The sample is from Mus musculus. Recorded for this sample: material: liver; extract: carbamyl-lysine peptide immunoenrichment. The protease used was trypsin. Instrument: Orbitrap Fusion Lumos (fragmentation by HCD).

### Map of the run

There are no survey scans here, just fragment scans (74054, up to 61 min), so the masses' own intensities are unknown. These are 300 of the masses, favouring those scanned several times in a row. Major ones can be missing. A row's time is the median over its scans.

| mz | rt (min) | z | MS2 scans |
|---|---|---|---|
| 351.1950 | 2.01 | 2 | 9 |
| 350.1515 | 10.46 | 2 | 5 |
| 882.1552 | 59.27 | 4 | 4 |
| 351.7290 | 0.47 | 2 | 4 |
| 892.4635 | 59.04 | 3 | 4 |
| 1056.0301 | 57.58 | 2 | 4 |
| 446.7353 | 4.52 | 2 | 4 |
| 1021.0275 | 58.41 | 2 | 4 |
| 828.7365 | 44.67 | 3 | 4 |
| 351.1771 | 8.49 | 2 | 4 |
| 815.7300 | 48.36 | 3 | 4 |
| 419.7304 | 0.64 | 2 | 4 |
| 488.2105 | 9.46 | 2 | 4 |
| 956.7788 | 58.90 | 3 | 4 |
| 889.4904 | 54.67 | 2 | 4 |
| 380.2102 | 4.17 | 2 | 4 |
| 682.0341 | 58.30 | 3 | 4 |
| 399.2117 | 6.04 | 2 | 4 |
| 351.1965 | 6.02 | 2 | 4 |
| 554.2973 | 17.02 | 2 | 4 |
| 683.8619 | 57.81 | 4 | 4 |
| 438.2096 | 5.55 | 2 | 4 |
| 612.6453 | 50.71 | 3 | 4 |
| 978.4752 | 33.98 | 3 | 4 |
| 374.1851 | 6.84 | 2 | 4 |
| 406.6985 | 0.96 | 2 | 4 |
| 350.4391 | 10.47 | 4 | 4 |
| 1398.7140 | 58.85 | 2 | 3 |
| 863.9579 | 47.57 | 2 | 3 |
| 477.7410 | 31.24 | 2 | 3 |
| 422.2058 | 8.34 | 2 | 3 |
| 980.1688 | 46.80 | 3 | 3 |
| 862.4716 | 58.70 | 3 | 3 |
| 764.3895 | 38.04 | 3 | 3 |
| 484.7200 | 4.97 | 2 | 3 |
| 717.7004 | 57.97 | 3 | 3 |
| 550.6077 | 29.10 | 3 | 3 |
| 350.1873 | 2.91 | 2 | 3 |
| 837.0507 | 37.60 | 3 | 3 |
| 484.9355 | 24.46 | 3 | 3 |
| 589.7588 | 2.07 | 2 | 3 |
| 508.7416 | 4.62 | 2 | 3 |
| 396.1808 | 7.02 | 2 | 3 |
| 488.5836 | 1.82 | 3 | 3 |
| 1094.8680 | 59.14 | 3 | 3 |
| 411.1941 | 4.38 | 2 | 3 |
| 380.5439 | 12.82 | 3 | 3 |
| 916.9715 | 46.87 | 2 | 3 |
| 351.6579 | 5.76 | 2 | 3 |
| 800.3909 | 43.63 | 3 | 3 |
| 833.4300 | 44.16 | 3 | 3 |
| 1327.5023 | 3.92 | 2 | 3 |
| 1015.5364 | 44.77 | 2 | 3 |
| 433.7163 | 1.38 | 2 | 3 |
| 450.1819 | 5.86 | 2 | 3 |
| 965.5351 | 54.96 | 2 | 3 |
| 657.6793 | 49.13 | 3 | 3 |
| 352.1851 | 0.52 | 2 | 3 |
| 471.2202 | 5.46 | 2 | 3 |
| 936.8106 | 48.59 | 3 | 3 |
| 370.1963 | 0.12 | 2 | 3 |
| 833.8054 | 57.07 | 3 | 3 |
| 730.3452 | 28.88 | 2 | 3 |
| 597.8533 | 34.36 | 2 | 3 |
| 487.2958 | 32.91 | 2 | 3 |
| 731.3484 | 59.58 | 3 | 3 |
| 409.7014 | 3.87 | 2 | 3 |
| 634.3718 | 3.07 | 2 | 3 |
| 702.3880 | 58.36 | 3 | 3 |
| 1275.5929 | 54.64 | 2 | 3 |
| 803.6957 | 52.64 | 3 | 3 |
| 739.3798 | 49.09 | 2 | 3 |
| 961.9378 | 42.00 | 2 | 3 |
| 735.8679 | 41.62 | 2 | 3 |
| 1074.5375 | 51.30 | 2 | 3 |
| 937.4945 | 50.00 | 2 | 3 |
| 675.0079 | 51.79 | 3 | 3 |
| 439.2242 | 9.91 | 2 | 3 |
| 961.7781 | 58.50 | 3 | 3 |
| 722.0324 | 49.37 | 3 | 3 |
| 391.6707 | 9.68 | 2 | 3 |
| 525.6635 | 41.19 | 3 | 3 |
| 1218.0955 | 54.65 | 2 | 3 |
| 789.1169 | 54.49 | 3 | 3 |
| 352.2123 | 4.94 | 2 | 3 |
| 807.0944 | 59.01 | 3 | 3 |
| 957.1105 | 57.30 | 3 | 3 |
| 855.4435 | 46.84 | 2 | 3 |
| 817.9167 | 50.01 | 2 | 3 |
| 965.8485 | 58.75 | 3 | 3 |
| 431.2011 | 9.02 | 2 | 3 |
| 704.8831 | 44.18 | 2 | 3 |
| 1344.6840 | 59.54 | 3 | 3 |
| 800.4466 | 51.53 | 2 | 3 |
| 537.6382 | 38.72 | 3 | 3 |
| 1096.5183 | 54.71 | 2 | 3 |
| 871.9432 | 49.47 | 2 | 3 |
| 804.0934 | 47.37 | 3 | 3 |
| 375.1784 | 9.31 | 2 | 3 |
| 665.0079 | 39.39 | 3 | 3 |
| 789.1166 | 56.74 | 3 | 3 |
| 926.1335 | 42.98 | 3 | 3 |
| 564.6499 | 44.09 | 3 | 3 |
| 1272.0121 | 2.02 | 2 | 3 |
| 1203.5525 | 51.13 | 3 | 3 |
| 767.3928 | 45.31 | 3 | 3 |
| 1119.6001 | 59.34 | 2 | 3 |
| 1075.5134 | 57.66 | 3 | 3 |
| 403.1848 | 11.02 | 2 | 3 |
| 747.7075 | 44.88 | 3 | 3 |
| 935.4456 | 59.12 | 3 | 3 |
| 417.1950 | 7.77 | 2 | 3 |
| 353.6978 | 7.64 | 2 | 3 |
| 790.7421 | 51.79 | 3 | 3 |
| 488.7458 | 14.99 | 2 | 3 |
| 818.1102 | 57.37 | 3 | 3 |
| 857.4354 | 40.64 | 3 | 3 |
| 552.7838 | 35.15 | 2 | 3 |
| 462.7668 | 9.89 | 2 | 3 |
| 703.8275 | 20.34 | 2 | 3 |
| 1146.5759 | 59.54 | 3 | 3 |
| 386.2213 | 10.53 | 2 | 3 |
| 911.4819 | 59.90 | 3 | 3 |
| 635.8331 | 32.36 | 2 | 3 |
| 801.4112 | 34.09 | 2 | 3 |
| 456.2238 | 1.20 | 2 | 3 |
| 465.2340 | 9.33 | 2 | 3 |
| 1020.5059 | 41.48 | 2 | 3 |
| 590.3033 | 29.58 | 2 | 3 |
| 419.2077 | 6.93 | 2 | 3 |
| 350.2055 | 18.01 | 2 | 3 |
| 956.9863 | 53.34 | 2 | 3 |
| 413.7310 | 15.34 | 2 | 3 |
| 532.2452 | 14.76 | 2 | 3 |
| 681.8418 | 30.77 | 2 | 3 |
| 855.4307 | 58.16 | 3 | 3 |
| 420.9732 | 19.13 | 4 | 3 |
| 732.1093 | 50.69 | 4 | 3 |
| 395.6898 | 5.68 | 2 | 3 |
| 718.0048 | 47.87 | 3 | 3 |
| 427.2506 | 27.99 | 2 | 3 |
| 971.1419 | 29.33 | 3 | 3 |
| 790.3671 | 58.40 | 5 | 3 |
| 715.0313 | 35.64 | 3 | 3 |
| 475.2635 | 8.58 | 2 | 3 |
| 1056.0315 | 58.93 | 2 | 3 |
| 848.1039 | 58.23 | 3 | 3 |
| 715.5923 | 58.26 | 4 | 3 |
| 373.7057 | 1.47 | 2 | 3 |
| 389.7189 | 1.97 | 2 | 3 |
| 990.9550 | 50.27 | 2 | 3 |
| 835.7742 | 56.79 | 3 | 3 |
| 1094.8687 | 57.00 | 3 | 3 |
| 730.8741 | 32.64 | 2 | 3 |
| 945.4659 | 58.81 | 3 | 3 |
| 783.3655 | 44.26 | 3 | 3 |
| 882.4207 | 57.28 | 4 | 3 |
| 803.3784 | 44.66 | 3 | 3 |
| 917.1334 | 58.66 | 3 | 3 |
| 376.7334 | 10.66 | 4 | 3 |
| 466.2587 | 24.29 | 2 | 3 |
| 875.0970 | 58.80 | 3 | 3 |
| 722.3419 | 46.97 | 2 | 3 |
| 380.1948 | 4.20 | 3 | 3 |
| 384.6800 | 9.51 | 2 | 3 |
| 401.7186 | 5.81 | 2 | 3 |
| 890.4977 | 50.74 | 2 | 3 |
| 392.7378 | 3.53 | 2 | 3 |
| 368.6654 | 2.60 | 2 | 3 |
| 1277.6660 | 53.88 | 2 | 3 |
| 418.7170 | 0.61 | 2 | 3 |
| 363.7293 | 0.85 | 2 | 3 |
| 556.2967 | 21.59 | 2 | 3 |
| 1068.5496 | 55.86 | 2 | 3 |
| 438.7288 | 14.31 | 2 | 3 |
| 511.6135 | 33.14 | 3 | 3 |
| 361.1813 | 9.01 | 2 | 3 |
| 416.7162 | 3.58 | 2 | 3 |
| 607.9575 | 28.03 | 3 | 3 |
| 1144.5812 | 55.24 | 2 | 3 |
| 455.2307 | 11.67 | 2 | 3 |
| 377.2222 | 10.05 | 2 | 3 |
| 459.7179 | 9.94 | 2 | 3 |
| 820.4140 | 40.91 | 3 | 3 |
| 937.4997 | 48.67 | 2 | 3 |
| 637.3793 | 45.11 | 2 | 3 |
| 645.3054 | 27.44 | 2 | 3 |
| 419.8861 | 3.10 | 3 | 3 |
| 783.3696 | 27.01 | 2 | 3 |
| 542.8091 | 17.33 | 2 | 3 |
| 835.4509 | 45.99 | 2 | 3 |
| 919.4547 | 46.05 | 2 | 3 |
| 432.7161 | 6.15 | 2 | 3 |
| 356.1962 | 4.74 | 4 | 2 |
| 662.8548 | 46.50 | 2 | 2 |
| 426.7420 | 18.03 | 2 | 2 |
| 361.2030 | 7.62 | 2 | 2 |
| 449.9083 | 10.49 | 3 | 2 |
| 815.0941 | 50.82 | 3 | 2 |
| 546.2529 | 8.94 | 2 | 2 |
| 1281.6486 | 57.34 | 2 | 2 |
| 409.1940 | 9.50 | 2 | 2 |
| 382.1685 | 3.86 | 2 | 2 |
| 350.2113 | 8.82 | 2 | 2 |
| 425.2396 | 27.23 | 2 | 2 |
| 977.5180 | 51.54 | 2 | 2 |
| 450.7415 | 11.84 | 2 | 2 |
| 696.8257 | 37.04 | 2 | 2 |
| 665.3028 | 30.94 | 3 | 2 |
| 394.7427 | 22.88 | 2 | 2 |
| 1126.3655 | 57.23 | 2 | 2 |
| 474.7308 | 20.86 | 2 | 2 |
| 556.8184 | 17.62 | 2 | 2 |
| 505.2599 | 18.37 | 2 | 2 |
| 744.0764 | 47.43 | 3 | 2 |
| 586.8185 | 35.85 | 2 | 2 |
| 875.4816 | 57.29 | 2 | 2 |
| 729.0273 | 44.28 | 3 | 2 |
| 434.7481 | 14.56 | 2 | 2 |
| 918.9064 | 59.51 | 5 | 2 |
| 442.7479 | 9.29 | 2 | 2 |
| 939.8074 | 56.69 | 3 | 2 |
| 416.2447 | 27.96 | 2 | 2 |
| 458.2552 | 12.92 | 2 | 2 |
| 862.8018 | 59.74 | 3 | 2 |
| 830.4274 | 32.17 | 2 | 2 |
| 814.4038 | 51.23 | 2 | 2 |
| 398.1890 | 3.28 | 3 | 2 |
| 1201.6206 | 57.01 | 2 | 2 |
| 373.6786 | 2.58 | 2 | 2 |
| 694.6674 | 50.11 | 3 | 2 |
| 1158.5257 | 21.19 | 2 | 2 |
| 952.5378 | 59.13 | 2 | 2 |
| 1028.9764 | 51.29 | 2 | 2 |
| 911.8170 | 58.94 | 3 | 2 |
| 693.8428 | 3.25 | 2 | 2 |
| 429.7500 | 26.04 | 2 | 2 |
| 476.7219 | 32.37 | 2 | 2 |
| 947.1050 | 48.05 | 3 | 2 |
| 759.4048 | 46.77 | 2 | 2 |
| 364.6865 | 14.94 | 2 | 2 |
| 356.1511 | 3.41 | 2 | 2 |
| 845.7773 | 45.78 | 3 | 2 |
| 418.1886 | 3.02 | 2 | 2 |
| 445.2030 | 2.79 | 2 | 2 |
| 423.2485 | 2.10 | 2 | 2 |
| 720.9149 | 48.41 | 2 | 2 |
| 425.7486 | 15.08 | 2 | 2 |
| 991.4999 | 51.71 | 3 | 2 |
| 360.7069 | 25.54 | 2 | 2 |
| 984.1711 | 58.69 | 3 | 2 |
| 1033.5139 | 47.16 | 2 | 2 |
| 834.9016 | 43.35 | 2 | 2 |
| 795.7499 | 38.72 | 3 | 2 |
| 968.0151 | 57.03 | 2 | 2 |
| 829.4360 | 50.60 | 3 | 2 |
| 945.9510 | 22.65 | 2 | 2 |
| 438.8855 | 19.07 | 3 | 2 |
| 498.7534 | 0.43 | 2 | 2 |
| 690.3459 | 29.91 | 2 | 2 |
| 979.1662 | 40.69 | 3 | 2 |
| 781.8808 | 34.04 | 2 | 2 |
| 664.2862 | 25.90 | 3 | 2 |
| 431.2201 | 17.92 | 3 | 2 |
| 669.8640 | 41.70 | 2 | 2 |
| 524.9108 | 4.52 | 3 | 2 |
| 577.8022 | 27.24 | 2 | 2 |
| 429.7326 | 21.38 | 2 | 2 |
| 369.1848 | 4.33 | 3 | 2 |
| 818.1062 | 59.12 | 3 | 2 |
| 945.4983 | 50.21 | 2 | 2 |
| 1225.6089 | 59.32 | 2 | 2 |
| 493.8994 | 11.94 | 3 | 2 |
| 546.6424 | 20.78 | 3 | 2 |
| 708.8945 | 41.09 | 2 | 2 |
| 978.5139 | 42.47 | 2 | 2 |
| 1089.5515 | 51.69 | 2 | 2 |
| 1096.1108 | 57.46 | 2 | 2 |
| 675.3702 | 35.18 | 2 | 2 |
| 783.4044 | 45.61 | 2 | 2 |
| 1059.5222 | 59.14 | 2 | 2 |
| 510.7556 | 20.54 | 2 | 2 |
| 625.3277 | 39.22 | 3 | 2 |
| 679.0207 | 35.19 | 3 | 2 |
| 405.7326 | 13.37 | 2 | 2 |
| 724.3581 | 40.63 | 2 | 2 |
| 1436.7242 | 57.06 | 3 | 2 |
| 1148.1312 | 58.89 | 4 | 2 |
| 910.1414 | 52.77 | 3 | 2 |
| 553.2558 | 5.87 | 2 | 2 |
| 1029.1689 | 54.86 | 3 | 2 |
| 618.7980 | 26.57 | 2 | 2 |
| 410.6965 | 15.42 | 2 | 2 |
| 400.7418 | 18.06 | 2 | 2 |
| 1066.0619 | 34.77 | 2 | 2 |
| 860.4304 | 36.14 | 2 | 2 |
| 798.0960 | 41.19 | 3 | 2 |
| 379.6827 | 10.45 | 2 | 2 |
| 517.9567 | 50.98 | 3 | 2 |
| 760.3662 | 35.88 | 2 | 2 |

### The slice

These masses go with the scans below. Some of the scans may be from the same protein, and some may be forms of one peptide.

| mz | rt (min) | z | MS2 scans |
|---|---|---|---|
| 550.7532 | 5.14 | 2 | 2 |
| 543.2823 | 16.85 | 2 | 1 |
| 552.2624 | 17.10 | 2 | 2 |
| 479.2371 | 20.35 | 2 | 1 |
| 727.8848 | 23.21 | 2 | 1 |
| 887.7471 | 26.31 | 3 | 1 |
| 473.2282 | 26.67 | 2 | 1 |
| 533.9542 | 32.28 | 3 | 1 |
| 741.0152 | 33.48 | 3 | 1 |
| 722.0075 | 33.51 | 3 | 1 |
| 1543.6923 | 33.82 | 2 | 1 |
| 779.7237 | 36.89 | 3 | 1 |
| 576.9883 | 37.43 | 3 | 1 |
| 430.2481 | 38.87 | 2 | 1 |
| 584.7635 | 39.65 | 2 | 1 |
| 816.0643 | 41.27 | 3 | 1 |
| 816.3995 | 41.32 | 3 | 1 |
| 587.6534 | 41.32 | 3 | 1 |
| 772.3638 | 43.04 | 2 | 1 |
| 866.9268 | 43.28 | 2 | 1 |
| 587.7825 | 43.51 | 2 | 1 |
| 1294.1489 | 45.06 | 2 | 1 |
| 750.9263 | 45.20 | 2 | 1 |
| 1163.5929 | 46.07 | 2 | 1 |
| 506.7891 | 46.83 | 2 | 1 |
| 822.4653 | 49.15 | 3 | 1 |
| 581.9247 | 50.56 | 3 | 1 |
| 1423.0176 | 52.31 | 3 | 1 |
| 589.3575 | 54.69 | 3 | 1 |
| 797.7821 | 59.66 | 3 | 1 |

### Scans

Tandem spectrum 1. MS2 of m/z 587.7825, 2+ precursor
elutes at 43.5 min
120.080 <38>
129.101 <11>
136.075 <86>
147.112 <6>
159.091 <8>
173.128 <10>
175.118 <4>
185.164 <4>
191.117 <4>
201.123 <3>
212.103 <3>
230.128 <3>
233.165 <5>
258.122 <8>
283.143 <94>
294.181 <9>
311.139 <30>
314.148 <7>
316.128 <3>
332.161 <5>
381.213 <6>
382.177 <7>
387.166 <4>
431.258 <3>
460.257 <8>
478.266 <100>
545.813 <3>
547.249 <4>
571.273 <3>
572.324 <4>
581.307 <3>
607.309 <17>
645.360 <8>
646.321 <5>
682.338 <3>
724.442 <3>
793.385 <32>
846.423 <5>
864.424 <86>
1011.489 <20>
First choice: YFAWEPSFK
Assignment confidence: almost certain
Fragment assignments:
Imm-F: 120.080
y1-H2O: 129.101
Imm-Y: 136.075
y1: 147.112
Imm-W: 159.091
int. AW-CO: 230.128
int. AW: 258.122
a2: 283.143
y2: 294.181
b2: 311.139
int. PSF-H2O: 314.148
int. WE: 316.128
int. PSF: 332.161
y3: 381.213
b3: 382.177
int. AWE: 387.166
y4-H2O: 460.257
y4: 478.266
y5: 607.309
y6: 793.385
y7-H2O: 846.423
y7: 864.424
y8: 1011.489

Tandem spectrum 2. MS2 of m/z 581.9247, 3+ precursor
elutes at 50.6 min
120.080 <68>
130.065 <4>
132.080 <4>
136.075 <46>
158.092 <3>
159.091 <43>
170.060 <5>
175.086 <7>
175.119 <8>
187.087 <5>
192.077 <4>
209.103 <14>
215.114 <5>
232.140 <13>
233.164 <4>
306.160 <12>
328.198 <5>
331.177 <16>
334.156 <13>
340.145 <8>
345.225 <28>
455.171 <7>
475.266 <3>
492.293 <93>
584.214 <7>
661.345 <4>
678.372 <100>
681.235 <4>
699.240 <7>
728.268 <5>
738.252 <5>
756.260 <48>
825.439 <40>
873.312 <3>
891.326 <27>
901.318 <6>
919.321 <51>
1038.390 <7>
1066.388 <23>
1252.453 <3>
First choice: AHMDEDGYFWFLGR
Assignment confidence: almost certain
Fragment assignments:
Imm-F: 120.080
Imm-Y: 136.075
y1-NH3: 158.092
Imm-W: 159.091
y1: 175.119
b2: 209.103
y2-NH3: 215.114
y2: 232.140
int. FW-CO: 306.160
y3-NH3: 328.198
y5-NH3^2: 331.177
int. FW: 334.156
b3: 340.145
y3: 345.225
b4: 455.171
y4-NH3: 475.266
y4: 492.293
b5: 584.214
y5-NH3: 661.345
y5: 678.372
b6-H2O: 681.235
b6: 699.240
a7: 728.268
b7-H2O: 738.252
b7: 756.260
y6: 825.439
a8: 891.326
b8-H2O: 901.318
b8: 919.321
b9: 1066.388

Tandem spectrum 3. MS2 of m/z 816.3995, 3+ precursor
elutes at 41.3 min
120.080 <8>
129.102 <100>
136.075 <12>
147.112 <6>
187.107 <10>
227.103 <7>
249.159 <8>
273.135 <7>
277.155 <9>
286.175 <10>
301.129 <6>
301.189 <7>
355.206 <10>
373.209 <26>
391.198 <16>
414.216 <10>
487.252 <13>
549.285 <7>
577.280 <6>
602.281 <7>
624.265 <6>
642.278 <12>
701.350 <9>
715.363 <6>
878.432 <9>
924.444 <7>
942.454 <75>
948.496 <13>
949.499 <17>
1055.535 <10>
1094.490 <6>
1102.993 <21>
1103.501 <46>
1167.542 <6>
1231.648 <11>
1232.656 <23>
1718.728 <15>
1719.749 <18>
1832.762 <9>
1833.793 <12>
First choice: IKPTRPFC[Carbamidomethyl]FFNC[Carbamidomethyl]YLDNPEK via the M+1 peak
Assignment confidence: more likely than not
Close rivals: IKPTRPFC[Carbamidomethyl]FFN[Deamidated]C[Carbamidomethyl]YLDNPEK - less likely
The 1 Da shift has two readings: isotope or deamidation.
Fragment assignments (best match):
Imm-F: 120.080
y1-H2O: 129.102
Imm-Y: 136.075
y1: 147.112
y3^2: 187.107
y3: 373.209
y4: 487.252
y5: 602.281
y6: 715.363
y7: 878.432
y17-NH3^2: 1094.490
y17^2: 1102.993
y17^2 iso1: 1103.501
y14-H2O: 1832.762
y14-NH3: 1833.793

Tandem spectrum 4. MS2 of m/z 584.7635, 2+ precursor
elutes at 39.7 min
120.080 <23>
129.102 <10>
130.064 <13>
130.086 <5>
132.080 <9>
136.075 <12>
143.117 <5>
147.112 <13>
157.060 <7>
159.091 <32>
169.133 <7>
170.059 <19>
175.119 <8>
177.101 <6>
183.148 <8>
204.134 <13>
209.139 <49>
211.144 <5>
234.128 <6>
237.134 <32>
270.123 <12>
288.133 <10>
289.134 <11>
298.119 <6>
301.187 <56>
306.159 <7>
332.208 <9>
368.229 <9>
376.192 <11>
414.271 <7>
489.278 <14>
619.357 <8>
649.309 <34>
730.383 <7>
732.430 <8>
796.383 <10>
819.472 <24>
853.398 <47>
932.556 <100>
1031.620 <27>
First choice: EWGFC[Carbamidomethyl]LNSR
Assignment confidence: almost certain
Fragment assignments:
Imm-F: 120.080
Imm-W: 159.091
y1: 175.119
a2: 288.133
b2-H2O: 298.119
y3: 376.192
y4: 489.278
y5: 649.309
y6: 796.383
y7: 853.398

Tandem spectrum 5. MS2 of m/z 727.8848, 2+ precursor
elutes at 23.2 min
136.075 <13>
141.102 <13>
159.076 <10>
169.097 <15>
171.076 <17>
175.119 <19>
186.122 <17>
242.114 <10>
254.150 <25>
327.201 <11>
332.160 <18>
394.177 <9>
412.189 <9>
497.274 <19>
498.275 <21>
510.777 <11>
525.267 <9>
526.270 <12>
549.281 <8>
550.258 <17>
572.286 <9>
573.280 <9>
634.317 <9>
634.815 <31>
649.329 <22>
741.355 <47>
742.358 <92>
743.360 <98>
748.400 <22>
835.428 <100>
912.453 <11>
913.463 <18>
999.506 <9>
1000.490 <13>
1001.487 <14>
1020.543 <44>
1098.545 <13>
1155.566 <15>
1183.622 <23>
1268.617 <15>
First choice: ASLYK[Carbamidomethyl]SVVSNSSR
Assignment confidence: highly likely
Fragment assignments:
Imm-Y: 136.075
b2: 159.076
y1: 175.119
b3-H2O: 254.150
y3-NH3: 332.160
y9^2: 510.777
y5: 550.258
y6: 649.329
y7: 748.400
y8: 835.428
y9: 1020.543
y10: 1183.622

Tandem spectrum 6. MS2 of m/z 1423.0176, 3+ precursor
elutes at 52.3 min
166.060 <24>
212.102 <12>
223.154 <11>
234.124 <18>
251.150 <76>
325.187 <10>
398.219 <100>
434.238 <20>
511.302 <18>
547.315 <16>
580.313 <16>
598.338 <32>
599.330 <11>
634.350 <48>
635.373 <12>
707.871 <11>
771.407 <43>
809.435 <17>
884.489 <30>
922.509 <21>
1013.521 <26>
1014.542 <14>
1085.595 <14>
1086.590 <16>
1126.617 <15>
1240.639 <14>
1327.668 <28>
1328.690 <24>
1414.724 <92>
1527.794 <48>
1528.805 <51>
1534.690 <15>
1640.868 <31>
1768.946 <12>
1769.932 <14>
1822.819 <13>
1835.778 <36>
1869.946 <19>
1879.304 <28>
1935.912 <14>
First choice: IHFISPNIYC[Carbamidomethyl]C[Carbamidomethyl]GAGTAADTDMTTQLISSNLELHSLTTGR via the M+1 peak
Assignment confidence: highly likely
Fragment assignments:
int. PN: 212.102
a2: 223.154
b2: 251.150
int. PNI: 325.187
b3: 398.219
y4: 434.238
b4: 511.302
y5: 547.315
b5-H2O: 580.313
b5: 598.338
y6: 634.350
y13^2: 707.871
y7: 771.407
b7: 809.435
y8: 884.489
b8: 922.509
y9: 1013.521
b9: 1085.595
b9 iso1: 1086.590
y10: 1126.617
y13: 1414.724
y14: 1527.794
y14 iso1: 1528.805
y15: 1640.868
y16: 1768.946

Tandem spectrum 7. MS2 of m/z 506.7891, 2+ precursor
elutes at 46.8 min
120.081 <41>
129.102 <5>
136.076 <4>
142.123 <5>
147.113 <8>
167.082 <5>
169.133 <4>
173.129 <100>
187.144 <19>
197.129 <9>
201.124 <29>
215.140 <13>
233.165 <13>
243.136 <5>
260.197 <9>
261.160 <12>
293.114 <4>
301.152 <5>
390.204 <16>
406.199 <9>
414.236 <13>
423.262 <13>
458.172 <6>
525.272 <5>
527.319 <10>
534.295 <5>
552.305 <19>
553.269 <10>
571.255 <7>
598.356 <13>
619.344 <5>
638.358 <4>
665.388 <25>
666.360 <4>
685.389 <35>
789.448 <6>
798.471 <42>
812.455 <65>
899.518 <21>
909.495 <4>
First choice: SLFLEYLK
Assignment confidence: almost certain
Fragment assignments:
Imm-F: 120.081
y1-H2O: 129.102
Imm-Y: 136.076
y1: 147.113
a2: 173.129
b2: 201.124
int. LE-CO: 215.140
int. LF-CO: 233.165
int. LE: 243.136
y2: 260.197
int. LF: 261.160
int. EY: 293.114
int. FLE: 390.204
int. LEY: 406.199
y3: 423.262
y4-H2O: 534.295
y4: 552.305
int. FLEY: 553.269
y5: 665.388
y6: 812.455

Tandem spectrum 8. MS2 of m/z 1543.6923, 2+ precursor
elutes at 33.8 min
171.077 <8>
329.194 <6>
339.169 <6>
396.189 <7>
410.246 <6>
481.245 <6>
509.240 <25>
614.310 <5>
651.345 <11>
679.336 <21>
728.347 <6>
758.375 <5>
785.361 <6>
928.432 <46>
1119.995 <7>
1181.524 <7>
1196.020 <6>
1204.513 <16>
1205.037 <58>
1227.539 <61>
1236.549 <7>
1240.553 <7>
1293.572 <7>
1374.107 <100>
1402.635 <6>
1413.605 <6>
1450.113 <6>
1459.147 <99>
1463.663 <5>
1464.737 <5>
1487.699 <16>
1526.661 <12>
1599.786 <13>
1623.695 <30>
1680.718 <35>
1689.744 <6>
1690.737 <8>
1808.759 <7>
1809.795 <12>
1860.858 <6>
First choice: GLP[Oxidation]GPP[Oxidation]GAP[Oxidation]GPQGFQGPP[Oxidation]GEP[Oxidation]GEP[Oxidation]GGSGPMGPR
Assignment confidence: less likely
Fragment assignments:
y3: 329.194
int. P[Oxidation]GPQ: 396.189
y6: 614.310
a8: 651.345
b8: 679.336
y8: 758.375
y10: 928.432
y25-NH3^2: 1196.020
y25^2: 1204.513
y13: 1227.539
y15: 1413.605
y31-NH3^2: 1450.113
b16: 1463.663
y16: 1526.661
y17: 1623.695
y18: 1680.718
y19: 1808.759

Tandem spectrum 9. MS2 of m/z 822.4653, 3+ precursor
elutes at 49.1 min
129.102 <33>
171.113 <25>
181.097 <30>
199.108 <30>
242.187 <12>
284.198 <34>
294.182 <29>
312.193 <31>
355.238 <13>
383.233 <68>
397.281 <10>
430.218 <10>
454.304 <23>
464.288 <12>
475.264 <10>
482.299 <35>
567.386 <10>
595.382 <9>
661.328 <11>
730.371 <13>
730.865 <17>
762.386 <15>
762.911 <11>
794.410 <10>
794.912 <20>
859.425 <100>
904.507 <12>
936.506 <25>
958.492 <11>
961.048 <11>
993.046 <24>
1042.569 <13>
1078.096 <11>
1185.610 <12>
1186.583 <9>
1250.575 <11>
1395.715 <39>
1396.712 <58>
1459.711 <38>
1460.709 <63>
First choice: PTLAVIGLIKPLGSM[Oxidation]VPTGETQAR
Assignment confidence: more likely than not
Close rivals: PTLAVIGLIKP[Oxidation]LGSMVPTGETQAR - less likely
These differ only in where the modification sits.
Fragment assignments (best match):
a2: 171.113
b2-H2O: 181.097
b2: 199.108
int. IK: 242.187
a3: 284.198
b3-H2O: 294.182
b3: 312.193
b4: 383.233
int. LAVI: 397.281
y8^2: 430.218
a5: 454.304
b5-H2O: 464.288
y4: 475.264
b5: 482.299
a6: 567.386
b6: 595.382
y6: 661.328
y14^2: 730.371
y7: 762.386
y15^2: 794.410
y8: 859.425
y9: 958.492
y14: 1459.711
y14 iso1: 1460.709

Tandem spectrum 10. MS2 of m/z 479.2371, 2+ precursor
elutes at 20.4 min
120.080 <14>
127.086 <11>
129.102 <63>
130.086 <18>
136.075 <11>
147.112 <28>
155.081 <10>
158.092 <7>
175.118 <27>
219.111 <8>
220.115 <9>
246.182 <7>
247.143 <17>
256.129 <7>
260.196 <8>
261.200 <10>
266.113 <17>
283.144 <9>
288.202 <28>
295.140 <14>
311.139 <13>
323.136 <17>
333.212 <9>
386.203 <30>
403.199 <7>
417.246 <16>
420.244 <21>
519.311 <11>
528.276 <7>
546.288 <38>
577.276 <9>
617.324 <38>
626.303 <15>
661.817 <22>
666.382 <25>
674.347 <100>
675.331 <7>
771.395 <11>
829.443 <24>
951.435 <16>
First choice: EGPGAEELR
Assignment confidence: almost certain
Fragment assignments:
int. GP-CO: 127.086
int. GP: 155.081
y1-NH3: 158.092
y1: 175.118
a3: 256.129
b3-H2O: 266.113
y2: 288.202
b4-H2O: 323.136
y7^2: 386.203
y3: 417.246
y4-H2O: 528.276
y4: 546.288
y5: 617.324
y6: 674.347
y7: 771.395

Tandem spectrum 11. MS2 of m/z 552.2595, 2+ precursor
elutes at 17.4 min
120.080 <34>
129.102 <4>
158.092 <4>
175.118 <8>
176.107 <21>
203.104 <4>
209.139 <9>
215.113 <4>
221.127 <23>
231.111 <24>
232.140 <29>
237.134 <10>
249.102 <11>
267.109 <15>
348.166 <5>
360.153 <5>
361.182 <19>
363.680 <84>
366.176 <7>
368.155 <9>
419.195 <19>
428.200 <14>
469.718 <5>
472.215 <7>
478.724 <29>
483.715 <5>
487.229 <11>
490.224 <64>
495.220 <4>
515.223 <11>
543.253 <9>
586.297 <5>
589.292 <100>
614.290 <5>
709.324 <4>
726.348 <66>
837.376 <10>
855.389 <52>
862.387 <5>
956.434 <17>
First choice: FTEHVEEGR
Assignment confidence: almost certain
Fragment assignments:
Imm-F: 120.080
y1-NH3: 158.092
y1: 175.118
int. HV-CO: 209.139
y2-NH3: 215.113
a2: 221.127
b2-H2O: 231.111
y2: 232.140
int. HV: 237.134
int. EH: 267.109
int. EHV-H2O: 348.166
b3-H2O: 360.153
y3: 361.182
y6^2: 363.680
int. EHV: 366.176
int. TEH: 368.155
y7-H2O^2: 419.195
y7^2: 428.200
y8-H2O^2: 469.718
y4-H2O: 472.215
y8^2: 478.724
a4: 487.229
y4: 490.224
int. EHVE: 495.220
b4: 515.223
parent-H2O^2: 543.253
a5: 586.297
y5: 589.292
b5: 614.290
y6-NH3: 709.324
y6: 726.348
y7-H2O: 837.376
y7: 855.389
y8: 956.434

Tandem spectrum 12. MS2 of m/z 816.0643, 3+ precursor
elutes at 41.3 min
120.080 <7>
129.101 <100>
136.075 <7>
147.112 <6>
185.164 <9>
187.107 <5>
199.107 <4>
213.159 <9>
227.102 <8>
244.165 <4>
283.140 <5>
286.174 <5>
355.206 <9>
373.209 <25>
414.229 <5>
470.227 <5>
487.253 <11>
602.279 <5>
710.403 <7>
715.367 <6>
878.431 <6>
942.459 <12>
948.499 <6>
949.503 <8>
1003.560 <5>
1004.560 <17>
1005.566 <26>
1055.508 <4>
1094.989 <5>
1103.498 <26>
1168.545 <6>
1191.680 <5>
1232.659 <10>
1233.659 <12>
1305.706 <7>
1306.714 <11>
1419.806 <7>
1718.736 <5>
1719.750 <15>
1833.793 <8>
First choice: IKPTRPFC[Carbamidomethyl]FFNC[Carbamidomethyl]YLDNPEK
Assignment confidence: highly likely
Fragment assignments:
Imm-F: 120.080
y1-H2O: 129.101
Imm-Y: 136.075
y1: 147.112
y3^2: 187.107
y3: 373.209
y4-NH3: 470.227
y4: 487.253
y5: 602.279
y6: 715.367
y7: 878.431
y14-NH3: 1833.793

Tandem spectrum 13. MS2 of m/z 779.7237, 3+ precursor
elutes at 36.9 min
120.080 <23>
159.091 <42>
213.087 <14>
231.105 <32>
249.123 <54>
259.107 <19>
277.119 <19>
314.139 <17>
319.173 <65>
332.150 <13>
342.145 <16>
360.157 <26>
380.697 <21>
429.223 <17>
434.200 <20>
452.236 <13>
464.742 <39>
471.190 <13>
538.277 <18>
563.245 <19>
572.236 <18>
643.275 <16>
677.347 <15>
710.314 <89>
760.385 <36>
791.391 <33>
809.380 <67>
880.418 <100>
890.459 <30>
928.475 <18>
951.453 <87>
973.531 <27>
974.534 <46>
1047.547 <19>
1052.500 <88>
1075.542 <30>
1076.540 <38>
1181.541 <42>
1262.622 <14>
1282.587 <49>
First choice: TGHRPPNPAFWWVNGSGTEVK
Assignment confidence: highly likely
Fragment assignments:
Imm-F: 120.080
Imm-W: 159.091
b7^2: 380.697
b8^2: 429.223
b4: 452.236
b9^2: 464.742
b10^2: 538.277
y7: 677.347
b7: 760.385
y8: 791.391
y9: 890.459
b9: 928.475
a10: 1047.547
b10: 1075.542
y10: 1076.540
y11: 1262.622
Probably co-isolated: EFTETAAVFEDGSR, 2+, precursor 779.86. Ions: b2 277.119, y3 319.173, y4 434.200, y5 563.245, y6 710.314, y7 809.380, y8 880.418, y9 951.453, y10 1052.500, y11 1181.541, y12 1282.587

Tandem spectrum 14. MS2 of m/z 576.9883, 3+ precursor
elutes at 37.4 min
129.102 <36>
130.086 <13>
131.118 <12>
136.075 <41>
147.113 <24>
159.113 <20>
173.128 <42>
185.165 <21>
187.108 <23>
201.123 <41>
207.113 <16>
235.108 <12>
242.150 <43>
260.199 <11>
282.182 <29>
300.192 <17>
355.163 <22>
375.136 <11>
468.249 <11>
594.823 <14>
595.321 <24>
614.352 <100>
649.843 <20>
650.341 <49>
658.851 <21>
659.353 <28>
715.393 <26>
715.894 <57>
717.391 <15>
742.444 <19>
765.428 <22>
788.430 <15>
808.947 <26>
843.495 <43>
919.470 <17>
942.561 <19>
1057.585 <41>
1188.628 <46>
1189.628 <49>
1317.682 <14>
First choice: LSVLQMDVTKPEQIK
Assignment confidence: almost certain
Fragment assignments:
y1-H2O: 129.102
y1-NH3: 130.086
y1: 147.113
int. SV-CO: 159.113
a2: 173.128
int. SV: 187.108
b2: 201.123
int. LQ: 242.150
y2: 260.199
b3-H2O: 282.182
b3: 300.192
int. PEQ: 355.163
int. QMD: 375.136
int. PEQI: 468.249
y10^2: 594.823
y5: 614.352
y11-H2O^2: 649.843
y11-NH3^2: 650.341
y11^2: 658.851
y11^2 iso1: 659.353
y12^2: 715.393
y6: 742.444
y7: 843.495
y8: 942.561
y9: 1057.585
y10: 1188.628
y10 iso1: 1189.628

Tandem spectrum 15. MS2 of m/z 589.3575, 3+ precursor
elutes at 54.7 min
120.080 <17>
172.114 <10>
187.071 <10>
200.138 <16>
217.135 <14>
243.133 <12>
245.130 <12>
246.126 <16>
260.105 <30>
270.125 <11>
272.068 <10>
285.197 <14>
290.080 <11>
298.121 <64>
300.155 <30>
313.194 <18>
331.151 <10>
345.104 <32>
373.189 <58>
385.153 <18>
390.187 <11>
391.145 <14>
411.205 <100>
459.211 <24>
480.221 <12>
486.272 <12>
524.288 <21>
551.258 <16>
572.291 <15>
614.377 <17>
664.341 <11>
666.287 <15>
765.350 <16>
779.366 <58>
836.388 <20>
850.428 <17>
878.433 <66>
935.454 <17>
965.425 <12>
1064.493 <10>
First choice: NLLPTPIVSWLISK[Carbamidomethyl]K
Assignment confidence: less likely
Close rivals: NLLPTPIVSWLISKK[Carbamidomethyl] - less likely
These differ only in where the modification sits.
Fragment assignments (best match):
a2: 200.138
y10^2: 614.377

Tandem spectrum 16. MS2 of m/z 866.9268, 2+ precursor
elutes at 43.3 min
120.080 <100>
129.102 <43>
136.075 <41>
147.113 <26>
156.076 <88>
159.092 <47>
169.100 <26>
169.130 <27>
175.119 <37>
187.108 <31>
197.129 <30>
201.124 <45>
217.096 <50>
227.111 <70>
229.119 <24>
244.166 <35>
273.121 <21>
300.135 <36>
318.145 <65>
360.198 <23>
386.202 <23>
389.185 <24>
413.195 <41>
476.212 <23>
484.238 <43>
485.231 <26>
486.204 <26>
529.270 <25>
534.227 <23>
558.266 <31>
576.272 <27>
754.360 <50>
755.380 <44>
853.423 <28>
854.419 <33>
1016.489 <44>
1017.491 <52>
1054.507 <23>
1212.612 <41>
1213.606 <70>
First choice: FSTANPVYVGNVAWAH
Assignment confidence: almost certain
Fragment assignments:
Imm-F: 120.080
Imm-Y: 136.075
y1: 156.076
Imm-W: 159.092
int. PV: 197.129
b2-H2O: 217.096
y2: 227.111
b3-H2O: 318.145
b4-H2O: 389.185
y3: 413.195
y4: 484.238
y7: 754.360
y8: 853.423
y9: 1016.489
y9 iso1: 1017.491
y11: 1212.612

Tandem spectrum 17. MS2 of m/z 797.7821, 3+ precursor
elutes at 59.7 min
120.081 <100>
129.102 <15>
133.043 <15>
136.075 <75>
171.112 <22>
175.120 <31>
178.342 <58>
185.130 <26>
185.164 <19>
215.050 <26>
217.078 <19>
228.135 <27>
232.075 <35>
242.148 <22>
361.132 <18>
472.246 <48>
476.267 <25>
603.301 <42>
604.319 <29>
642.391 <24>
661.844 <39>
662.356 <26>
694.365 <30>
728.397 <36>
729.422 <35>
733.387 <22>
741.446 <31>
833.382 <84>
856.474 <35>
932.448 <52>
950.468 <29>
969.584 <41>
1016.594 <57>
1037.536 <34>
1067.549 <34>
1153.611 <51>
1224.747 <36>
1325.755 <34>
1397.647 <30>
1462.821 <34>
First choice: AC[Carbamidomethyl]QGISVVIHTAAIIDVTGVIPR via the M+1 peak
Assignment confidence: highly likely
Fragment assignments:
Imm-C(cam): 133.043
y1: 175.120
b2: 232.075
y6: 642.391
y8: 856.474
y9: 969.584
y12: 1224.747
y13: 1325.755
y14: 1462.821

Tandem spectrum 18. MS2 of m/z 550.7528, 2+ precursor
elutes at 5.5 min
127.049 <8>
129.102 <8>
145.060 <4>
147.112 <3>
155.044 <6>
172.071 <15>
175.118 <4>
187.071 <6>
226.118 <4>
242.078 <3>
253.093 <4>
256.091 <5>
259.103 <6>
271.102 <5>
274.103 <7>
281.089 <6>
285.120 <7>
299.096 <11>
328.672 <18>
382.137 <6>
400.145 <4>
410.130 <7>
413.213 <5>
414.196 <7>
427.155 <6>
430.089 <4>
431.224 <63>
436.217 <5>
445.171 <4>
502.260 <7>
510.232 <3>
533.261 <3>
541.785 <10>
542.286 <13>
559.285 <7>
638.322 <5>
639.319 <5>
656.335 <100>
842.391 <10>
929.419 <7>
First choice: GNSGEPGAP[Oxidation]GNK
Assignment confidence: more likely than not
Fragment assignments:
int. SG-H2O: 127.049
y1-H2O: 129.102
int. SG: 145.060
y1: 147.112
b2-NH3: 155.044
b2: 172.071
int. GE: 187.071
int. PGA: 226.118
b3-NH3: 242.078
int. SGE-H2O: 256.091
b3: 259.103
int. SGE: 274.103
int. P[Oxidation]GN: 285.120
b4-NH3: 299.096
y7^2: 328.672
y4-H2O: 413.213
y4-NH3: 414.196
b5-H2O: 427.155
y4: 431.224
b5: 445.171
y5: 502.260
int. PGAP[Oxidation]GN: 510.232
y6: 559.285
y7-NH3: 639.319
y7: 656.335
y9: 842.391
y10: 929.419

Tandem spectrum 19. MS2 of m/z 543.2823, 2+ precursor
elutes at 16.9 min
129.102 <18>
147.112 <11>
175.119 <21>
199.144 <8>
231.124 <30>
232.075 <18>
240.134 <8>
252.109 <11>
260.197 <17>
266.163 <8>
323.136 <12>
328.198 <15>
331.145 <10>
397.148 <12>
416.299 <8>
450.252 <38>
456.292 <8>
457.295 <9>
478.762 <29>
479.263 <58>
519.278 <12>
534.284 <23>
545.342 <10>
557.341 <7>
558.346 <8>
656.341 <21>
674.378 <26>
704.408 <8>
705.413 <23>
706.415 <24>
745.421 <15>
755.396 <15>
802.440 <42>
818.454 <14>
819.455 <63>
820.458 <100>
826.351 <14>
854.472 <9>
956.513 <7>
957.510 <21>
Relative to scan 10, the neutral mass is about 128.09 Da heavier. Shifted by that mass: that scan's y2 to 416.299 (y3 here), y3 to 545.342 (y4 here), y4 to 674.378 (y5 here), y5 to 745.421 (y6 here), y6 to 802.440 (y7 here).
First choice: EGPGAEELRK
Assignment confidence: almost certain
Fragment assignments:
y1-H2O: 129.102
y1: 147.112
b4-H2O: 323.136
y3: 416.299
y8^2: 450.252
y9^2: 478.762
parent-H2O^2: 534.284
y4: 545.342
y5: 674.378
y6: 745.421
y7: 802.440
y9: 956.513
Probably co-isolated: AC[Carbamidomethyl]VVHGSDLK, 2+, precursor 543.28. Ions: b2 232.075, y2 260.197, b3 331.145, y5 519.278, y6 656.341, b8 826.351, y8 854.472

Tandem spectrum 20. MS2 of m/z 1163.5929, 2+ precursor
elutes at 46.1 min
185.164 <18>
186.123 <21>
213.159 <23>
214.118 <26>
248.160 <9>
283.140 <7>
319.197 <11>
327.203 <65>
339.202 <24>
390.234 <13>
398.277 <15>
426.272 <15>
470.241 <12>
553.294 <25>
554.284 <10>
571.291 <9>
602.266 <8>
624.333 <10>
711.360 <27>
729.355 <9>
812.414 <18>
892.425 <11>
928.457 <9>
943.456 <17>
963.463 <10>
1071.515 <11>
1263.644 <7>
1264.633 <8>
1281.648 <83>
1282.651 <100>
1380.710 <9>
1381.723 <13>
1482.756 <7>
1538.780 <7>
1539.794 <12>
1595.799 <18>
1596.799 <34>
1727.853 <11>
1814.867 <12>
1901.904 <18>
First choice: LVNVSSMGGTVPLQMTSAYAATK
Assignment confidence: almost certain
Fragment assignments:
a2: 185.164
int. VN-CO: 186.123
b2: 213.159
int. VN: 214.118
y2: 248.160
y3: 319.197
b3: 327.203
int. PLQ: 339.202
y4: 390.234
a4: 398.277
b4: 426.272
int. PLQM: 470.241
y5: 553.294
int. PLQMT: 571.291
y6: 624.333
y7: 711.360
y8: 812.414
b10-H2O: 928.457
y9: 943.456
y10: 1071.515
y12-H2O: 1263.644
y12-NH3: 1264.633
y12: 1281.648
y12 iso1: 1282.651
y13: 1380.710
y13 iso1: 1381.723
y15: 1538.780
y15 iso1: 1539.794
y16: 1595.799
y16 iso1: 1596.799

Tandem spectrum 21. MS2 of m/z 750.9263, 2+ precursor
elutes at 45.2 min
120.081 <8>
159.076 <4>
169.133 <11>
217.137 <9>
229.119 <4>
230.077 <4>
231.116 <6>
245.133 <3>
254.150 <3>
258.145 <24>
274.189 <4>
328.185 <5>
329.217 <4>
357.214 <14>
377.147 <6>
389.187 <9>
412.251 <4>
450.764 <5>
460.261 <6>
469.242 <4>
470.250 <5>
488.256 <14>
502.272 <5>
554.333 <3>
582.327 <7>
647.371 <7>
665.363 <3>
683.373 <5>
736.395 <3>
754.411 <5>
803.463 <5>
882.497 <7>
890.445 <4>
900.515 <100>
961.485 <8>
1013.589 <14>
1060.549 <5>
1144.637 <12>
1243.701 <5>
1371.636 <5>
First choice: TGVVMIPGVSQLTAK
Assignment confidence: almost certain
Fragment assignments:
b2: 159.076
int. MI-CO: 217.137
int. VM: 231.116
int. MI: 245.133
int. PGV: 254.150
b3: 258.145
a4: 329.217
b4: 357.214
y9^2: 450.764
a5: 460.261
int. PGVSQ: 469.242
b5-H2O: 470.250
b5: 488.256
int. PGVSQL: 582.327
y6: 647.371
y8: 803.463
y9-H2O: 882.497
y9: 900.515
y10: 1013.589
y11: 1144.637
y12: 1243.701
Probably co-isolated: DIVLVAYSALGSHR, 2+, precursor 750.91. Ions: b2 229.119, b3 328.185, y8 890.445, y9 961.485, y10 1060.549

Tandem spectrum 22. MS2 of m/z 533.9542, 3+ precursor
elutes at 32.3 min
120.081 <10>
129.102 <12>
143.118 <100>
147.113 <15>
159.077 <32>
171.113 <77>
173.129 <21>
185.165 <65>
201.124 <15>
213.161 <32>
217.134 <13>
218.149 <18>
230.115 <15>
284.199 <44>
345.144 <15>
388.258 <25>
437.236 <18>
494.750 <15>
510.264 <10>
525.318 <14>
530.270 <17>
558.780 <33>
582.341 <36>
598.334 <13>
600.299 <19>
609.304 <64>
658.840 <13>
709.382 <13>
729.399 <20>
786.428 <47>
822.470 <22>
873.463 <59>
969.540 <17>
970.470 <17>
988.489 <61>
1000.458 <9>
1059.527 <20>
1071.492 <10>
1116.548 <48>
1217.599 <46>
First choice: AVLVTGADSGFGHGLAK
Assignment confidence: almost certain
Fragment assignments:
Imm-F: 120.081
y1-H2O: 129.102
a2: 143.118
y1: 147.113
int. TG: 159.077
b2: 171.113
int. VL-CO: 185.165
y2-NH3: 201.124
int. VL: 213.161
y2: 218.149
int. TGA: 230.115
b3: 284.199
int. TGAD: 345.144
y4: 388.258
y9^2: 437.236
y10^2: 494.750
y5: 525.318
y11^2: 530.270
y12^2: 558.780
y6: 582.341
y13-H2O^2: 600.299
y13^2: 609.304
y14^2: 658.840
y7: 729.399
y8: 786.428
y9: 873.463
y10-H2O: 970.470
y10: 988.489
y11: 1059.527
y12: 1116.548
y13: 1217.599

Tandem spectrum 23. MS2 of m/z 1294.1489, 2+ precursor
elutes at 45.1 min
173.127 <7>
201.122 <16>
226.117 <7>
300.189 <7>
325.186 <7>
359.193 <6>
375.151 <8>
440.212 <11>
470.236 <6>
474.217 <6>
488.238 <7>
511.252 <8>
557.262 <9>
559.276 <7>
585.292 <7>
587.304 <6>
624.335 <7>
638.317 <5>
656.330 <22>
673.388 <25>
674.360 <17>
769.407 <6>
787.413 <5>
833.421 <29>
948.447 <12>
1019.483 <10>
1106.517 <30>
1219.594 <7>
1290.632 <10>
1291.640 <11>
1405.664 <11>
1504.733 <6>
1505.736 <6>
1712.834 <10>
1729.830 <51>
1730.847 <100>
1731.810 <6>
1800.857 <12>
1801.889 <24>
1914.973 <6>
First choice: SIVTSDALAPQVDAISADC[Carbamidomethyl]PSLQTK
Assignment confidence: almost certain
Fragment assignments:
a2: 173.127
b2: 201.122
int. PQ: 226.117
b3: 300.189
int. PQV: 325.186
y3-NH3: 359.193
int. TSDA: 375.151
int. PQVD: 440.212
int. PQVDA: 511.252
b6-H2O: 585.292
int. PQVDAI: 624.335
b7-H2O: 656.330
y6: 673.388
b8-H2O: 769.407
b8: 787.413
y7: 833.421
y8: 948.447
y9: 1019.483
y10: 1106.517
y11: 1219.594
y12: 1290.632
y12 iso1: 1291.640
y13: 1405.664
y14: 1504.733
y14 iso1: 1505.736
y16-NH3: 1712.834
y16: 1729.830
y16 iso1: 1730.847
y17: 1800.857

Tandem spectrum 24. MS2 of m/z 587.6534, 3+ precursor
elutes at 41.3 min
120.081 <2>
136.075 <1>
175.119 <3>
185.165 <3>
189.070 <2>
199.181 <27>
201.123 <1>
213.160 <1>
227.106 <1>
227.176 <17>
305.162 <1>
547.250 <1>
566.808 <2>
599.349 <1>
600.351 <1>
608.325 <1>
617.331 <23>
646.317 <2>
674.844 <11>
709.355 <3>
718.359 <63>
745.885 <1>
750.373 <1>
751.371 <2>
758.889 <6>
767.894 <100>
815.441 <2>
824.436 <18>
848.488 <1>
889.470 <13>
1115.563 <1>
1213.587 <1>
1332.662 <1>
First choice: LLVSDTSRPGWINFR
Assignment confidence: almost certain
Fragment assignments:
Imm-F: 120.081
y1: 175.119
int. LV-CO: 185.165
a2: 199.181
int. LV: 213.160
b2: 227.176
y2-NH3: 305.162
y9^2: 566.808
y10-H2O^2: 608.325
y10^2: 617.331
y11^2: 674.844
y12-H2O^2: 709.355
y12^2: 718.359
y13-H2O^2: 758.889
y13^2: 767.894
y14^2: 824.436
y7: 889.470

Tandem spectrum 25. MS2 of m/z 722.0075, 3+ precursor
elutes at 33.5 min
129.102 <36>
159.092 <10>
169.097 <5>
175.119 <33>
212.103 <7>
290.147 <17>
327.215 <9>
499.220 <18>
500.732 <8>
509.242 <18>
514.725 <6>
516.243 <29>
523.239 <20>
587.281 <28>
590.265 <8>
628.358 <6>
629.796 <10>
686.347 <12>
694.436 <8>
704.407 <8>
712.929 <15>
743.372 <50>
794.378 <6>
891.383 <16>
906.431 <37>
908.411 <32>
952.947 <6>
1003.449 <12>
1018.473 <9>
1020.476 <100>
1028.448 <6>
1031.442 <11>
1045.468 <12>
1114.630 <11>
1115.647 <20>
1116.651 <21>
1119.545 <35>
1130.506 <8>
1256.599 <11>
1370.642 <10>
First choice: KMNSWFNHVNYGVAPEDR
Assignment confidence: almost certain
Fragment assignments:
Imm-W: 159.092
int. AP: 169.097
y1: 175.119
y2: 290.147
y4-NH3: 499.220
b8-NH3^2: 514.725
y4: 516.243
b8^2: 523.239
y5: 587.281
b10^2: 629.796
y6: 686.347
y7: 743.372
b6: 794.378
b7-NH3: 891.383
y8: 906.431
b7: 908.411
y16^2: 952.947
y9-NH3: 1003.449
y17^2: 1018.473
y9: 1020.476
b8-NH3: 1028.448
b8: 1045.468
y10: 1119.545
y11: 1256.599
y12: 1370.642

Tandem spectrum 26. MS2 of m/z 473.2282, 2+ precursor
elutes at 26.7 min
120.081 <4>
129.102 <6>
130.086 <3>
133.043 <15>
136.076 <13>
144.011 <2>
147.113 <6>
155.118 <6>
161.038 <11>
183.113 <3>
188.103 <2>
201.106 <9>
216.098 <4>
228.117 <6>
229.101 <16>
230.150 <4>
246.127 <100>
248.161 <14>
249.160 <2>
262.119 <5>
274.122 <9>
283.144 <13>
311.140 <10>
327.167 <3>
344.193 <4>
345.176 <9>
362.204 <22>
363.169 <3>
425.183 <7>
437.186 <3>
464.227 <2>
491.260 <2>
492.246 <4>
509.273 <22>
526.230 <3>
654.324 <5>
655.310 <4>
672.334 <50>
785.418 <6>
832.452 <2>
First choice: C[Carbamidomethyl]IYFNTK
Assignment confidence: almost certain
Fragment assignments:
Imm-F: 120.081
y1-H2O: 129.102
y1-NH3: 130.086
a1: 133.043
Imm-Y: 136.076
y1: 147.113
int. NT-CO: 188.103
int. NT: 216.098
y2-H2O: 230.150
a2: 246.127
y2: 248.161
int. FN: 262.119
b2: 274.122
int. YF-CO: 283.144
int. YF: 311.140
y3-H2O: 344.193
y3-NH3: 345.176
y3: 362.204
int. FNT: 363.169
int. YFN: 425.183
b3: 437.186
parent-H2O^2: 464.227
y4-H2O: 491.260
y4-NH3: 492.246
y4: 509.273
int. YFNT: 526.230
y5-H2O: 654.324
y5-NH3: 655.310
y5: 672.334
y6: 785.418

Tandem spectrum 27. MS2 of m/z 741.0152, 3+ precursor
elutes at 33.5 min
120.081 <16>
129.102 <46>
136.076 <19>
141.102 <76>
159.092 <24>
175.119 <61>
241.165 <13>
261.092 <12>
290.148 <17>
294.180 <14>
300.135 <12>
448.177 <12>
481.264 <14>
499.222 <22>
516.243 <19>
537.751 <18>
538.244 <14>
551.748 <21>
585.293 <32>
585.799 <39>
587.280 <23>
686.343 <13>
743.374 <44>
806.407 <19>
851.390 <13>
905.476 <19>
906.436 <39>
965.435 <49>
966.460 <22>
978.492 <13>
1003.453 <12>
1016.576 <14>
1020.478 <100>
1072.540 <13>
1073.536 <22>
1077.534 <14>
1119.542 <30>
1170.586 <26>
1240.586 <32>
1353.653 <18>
First choice: KM[Carbamidomethyl]NSWFNHVNYGVAPEDR
Assignment confidence: about even
Close rivals: K[Carbamidomethyl]MNSWFNHVNYGVAPEDR - less likely; [Carbamidomethyl]-KMNSWFNHVNYGVAPEDR - less likely
These differ only in where the modification sits.
Fragment assignments (best match):
Imm-F: 120.081
Imm-Y: 136.076
Imm-W: 159.092
y1: 175.119
y2: 290.148
b2-NH3: 300.135
y4-NH3: 499.222
y4: 516.243
b8^2: 551.748
y5: 587.280
y6: 686.343
y7: 743.374
b6: 851.390
y8: 906.436
b7: 965.435
b16^2: 966.460
y9-NH3: 1003.453
y9: 1020.478
y10: 1119.542

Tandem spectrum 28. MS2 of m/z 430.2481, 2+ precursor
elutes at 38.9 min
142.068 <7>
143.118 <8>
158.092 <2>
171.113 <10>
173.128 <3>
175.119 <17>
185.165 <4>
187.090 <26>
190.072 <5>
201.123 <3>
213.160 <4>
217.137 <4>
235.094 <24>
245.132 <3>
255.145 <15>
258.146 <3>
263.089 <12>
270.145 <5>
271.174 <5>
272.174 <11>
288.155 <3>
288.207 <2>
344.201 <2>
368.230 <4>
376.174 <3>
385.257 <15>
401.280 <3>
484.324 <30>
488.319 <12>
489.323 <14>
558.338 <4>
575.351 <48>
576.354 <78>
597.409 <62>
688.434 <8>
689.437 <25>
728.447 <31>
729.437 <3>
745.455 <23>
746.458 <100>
First choice: MMLVLPR
Assignment confidence: almost certain
Fragment assignments:
y1-NH3: 158.092
y1: 175.119
a2: 235.094
y2-NH3: 255.145
b2: 263.089
y2: 272.174
int. MLV: 344.201
y3-NH3: 368.230
b3: 376.174
y3: 385.257
y4: 484.324
y5: 597.409
y6: 728.447

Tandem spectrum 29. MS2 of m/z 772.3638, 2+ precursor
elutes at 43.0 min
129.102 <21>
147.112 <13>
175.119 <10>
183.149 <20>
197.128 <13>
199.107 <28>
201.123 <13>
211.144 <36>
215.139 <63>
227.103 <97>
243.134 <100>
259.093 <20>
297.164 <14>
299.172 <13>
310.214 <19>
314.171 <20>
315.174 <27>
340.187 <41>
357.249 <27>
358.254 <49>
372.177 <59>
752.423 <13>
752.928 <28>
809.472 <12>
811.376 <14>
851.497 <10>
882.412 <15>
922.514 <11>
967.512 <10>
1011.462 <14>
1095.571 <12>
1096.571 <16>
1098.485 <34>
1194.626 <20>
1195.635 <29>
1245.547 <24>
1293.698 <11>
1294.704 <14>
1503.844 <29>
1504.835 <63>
First choice: AVQFSEASFTWDR
Assignment confidence: highly likely
Fragment assignments:
y1: 175.119
b3: 299.172
y6: 811.376
y7: 882.412
y8: 1011.462
y9: 1098.485
y10: 1245.547
Probably co-isolated: IEEVPELPLVVEDKVEGYKK, 3+, precursor 771.76. Ions: y1 147.112, b2 243.134, b3 372.177, y7 851.497, y9 1095.571, y13 1503.844

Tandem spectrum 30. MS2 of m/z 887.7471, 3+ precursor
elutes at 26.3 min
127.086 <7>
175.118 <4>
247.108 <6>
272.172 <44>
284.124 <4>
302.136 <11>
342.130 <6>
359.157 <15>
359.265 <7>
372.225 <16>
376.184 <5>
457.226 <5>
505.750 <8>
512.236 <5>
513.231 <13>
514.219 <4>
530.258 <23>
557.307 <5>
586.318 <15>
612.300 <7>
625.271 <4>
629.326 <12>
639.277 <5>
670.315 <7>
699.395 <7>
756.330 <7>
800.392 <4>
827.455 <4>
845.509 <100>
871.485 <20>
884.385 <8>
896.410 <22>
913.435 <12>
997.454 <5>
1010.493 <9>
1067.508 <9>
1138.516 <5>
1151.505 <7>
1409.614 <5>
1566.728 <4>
First choice: GAP[Oxidation]GDRGEAGPP[Oxidation]GPAGFAGPP[Oxidation]GADGQPGAK
Assignment confidence: less likely
Fragment assignments:
y4: 372.225
y10^2: 457.226
y11^2: 505.750
y6: 557.307
b8: 756.330
y9: 800.392
b10: 884.385
y10-NH3: 896.410
y10: 913.435
y11: 1010.493
y12: 1067.508
b13: 1151.505

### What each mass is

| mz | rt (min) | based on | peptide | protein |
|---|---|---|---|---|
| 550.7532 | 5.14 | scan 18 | GNSGEPGAP[Oxidation]GNK (uncertain) | Col1a1, if the peptide is right |
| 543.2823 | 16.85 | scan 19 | EGPGAEELRK | Hsd17b2 |
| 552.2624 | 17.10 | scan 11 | FTEHVEEGR | Fmo1 |
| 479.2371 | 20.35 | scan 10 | EGPGAEELR | Hsd17b2 |
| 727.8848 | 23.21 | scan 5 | ASLYK[Carbamidomethyl]SVVSNSSR | Fmo1 |
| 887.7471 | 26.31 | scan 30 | GAP[Oxidation]GDRGEAGPP[Oxidation]GPAGFAGPP[Oxidation]GADGQPGAK (only a guess) | Col1a1, if the peptide is right |
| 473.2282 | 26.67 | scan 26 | C[Carbamidomethyl]IYFNTK | Fmo1 |
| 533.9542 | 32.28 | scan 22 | AVLVTGADSGFGHGLAK | Hsd17b2 |
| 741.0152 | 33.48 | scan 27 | KM[Carbamidomethyl]NSWFNHVNYGVAPEDR (only a guess) | Fmo1, if the peptide is right |
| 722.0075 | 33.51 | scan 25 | KMNSWFNHVNYGVAPEDR | Fmo1 |
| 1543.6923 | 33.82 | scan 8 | GLP[Oxidation]GPP[Oxidation]GAP[Oxidation]GPQGFQGPP[Oxidation]GEP[Oxidation]GEP[Oxidation]GGSGPMGPR (only a guess) | Col1a1, if the peptide is right |
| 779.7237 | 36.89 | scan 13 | TGHRPPNPAFWWVNGSGTEVK | Acsm5 |
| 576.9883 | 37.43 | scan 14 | LSVLQMDVTKPEQIK | Hsd17b2 |
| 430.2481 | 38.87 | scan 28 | MMLVLPR | Acsm5 |
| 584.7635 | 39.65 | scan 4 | EWGFC[Carbamidomethyl]LNSR | Hsd3b3 |
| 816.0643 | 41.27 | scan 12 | IKPTRPFC[Carbamidomethyl]FFNC[Carbamidomethyl]YLDNPEK | Acsm5 |
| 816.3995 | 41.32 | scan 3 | IKPTRPFC[Carbamidomethyl]FFNC[Carbamidomethyl]YLDNPEK via the M+1 peak (uncertain) | Acsm5 |
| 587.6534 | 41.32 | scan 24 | LLVSDTSRPGWINFR | Acsm5 |
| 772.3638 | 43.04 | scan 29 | AVQFSEASFTWDR | Abcc2 |
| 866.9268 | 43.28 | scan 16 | FSTANPVYVGNVAWAH | Hsd3b3 (or a close relative) |
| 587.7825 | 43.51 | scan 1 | YFAWEPSFK | Abcc2 |
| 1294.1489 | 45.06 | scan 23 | SIVTSDALAPQVDAISADC[Carbamidomethyl]PSLQTK | Acsm5 |
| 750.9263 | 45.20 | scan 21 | TGVVMIPGVSQLTAK | Acsm5 |
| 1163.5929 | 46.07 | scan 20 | LVNVSSMGGTVPLQMTSAYAATK | Hsd17b2 |
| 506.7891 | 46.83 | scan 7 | SLFLEYLK | Fmo1 |
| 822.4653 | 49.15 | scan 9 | PTLAVIGLIKPLGSM[Oxidation]VPTGETQAR (site uncertain) | Fmo1 |
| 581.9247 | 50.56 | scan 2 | AHMDEDGYFWFLGR | Acsm5 |
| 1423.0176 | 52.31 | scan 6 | IHFISPNIYC[Carbamidomethyl]C[Carbamidomethyl]GAGTAADTDMTTQLISSNLELHSLTTGR via the M+1 peak | Psmb7 |
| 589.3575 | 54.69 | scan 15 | NLLPTPIVSWLISK[Carbamidomethyl]K (only a guess) | Fmo1, if the peptide is right |
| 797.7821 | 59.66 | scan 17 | AC[Carbamidomethyl]QGISVVIHTAAIIDVTGVIPR via the M+1 peak | Hsd3b3 (or a close relative) |

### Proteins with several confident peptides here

- Scans 1 and 29: 2 peptides of ATP-binding cassette sub-family C member 2 (Abcc2, Q8VI47). These scans cover residues 512-520 and 634-646 of its 1543 residues.
- Scans 2, 3, 12, 13, 21, 23, 24 and 28: 7 peptides of Acyl-coenzyme A synthetase ACSM5, mitochondrial (Acsm5, Q8BGA8). These scans cover residues 68-88, 117-123, 137-151, 164-203, 422-440 and 456-469 of its 578 residues.
- Scans 4, 16 and 17: 3 peptides of 3 beta-hydroxysteroid dehydrogenase/Delta 5-->4-isomerase type 3 (Hsd3b3, P26150). These scans cover residues 72-94, 218-233 and 275-283 of its 373 residues. 2 of the peptides could also come from a close relative.
- Scans 5, 7, 9, 11, 25 and 26: 6 peptides of Flavin-containing monooxygenase 1 (Fmo1, P50285). These scans cover residues 43-64, 85-92, 103-109, 259-276 and 364-387 of its 532 residues. Scans 15 and 27 may belong here too.
- Scans 10, 14, 19, 20 and 22: 5 peptides of Estradiol 17-beta-dehydrogenase 2 (Hsd17b2, P51658). These scans cover residues 85-101, 118-127, 133-147 and 215-237 of its 381 residues.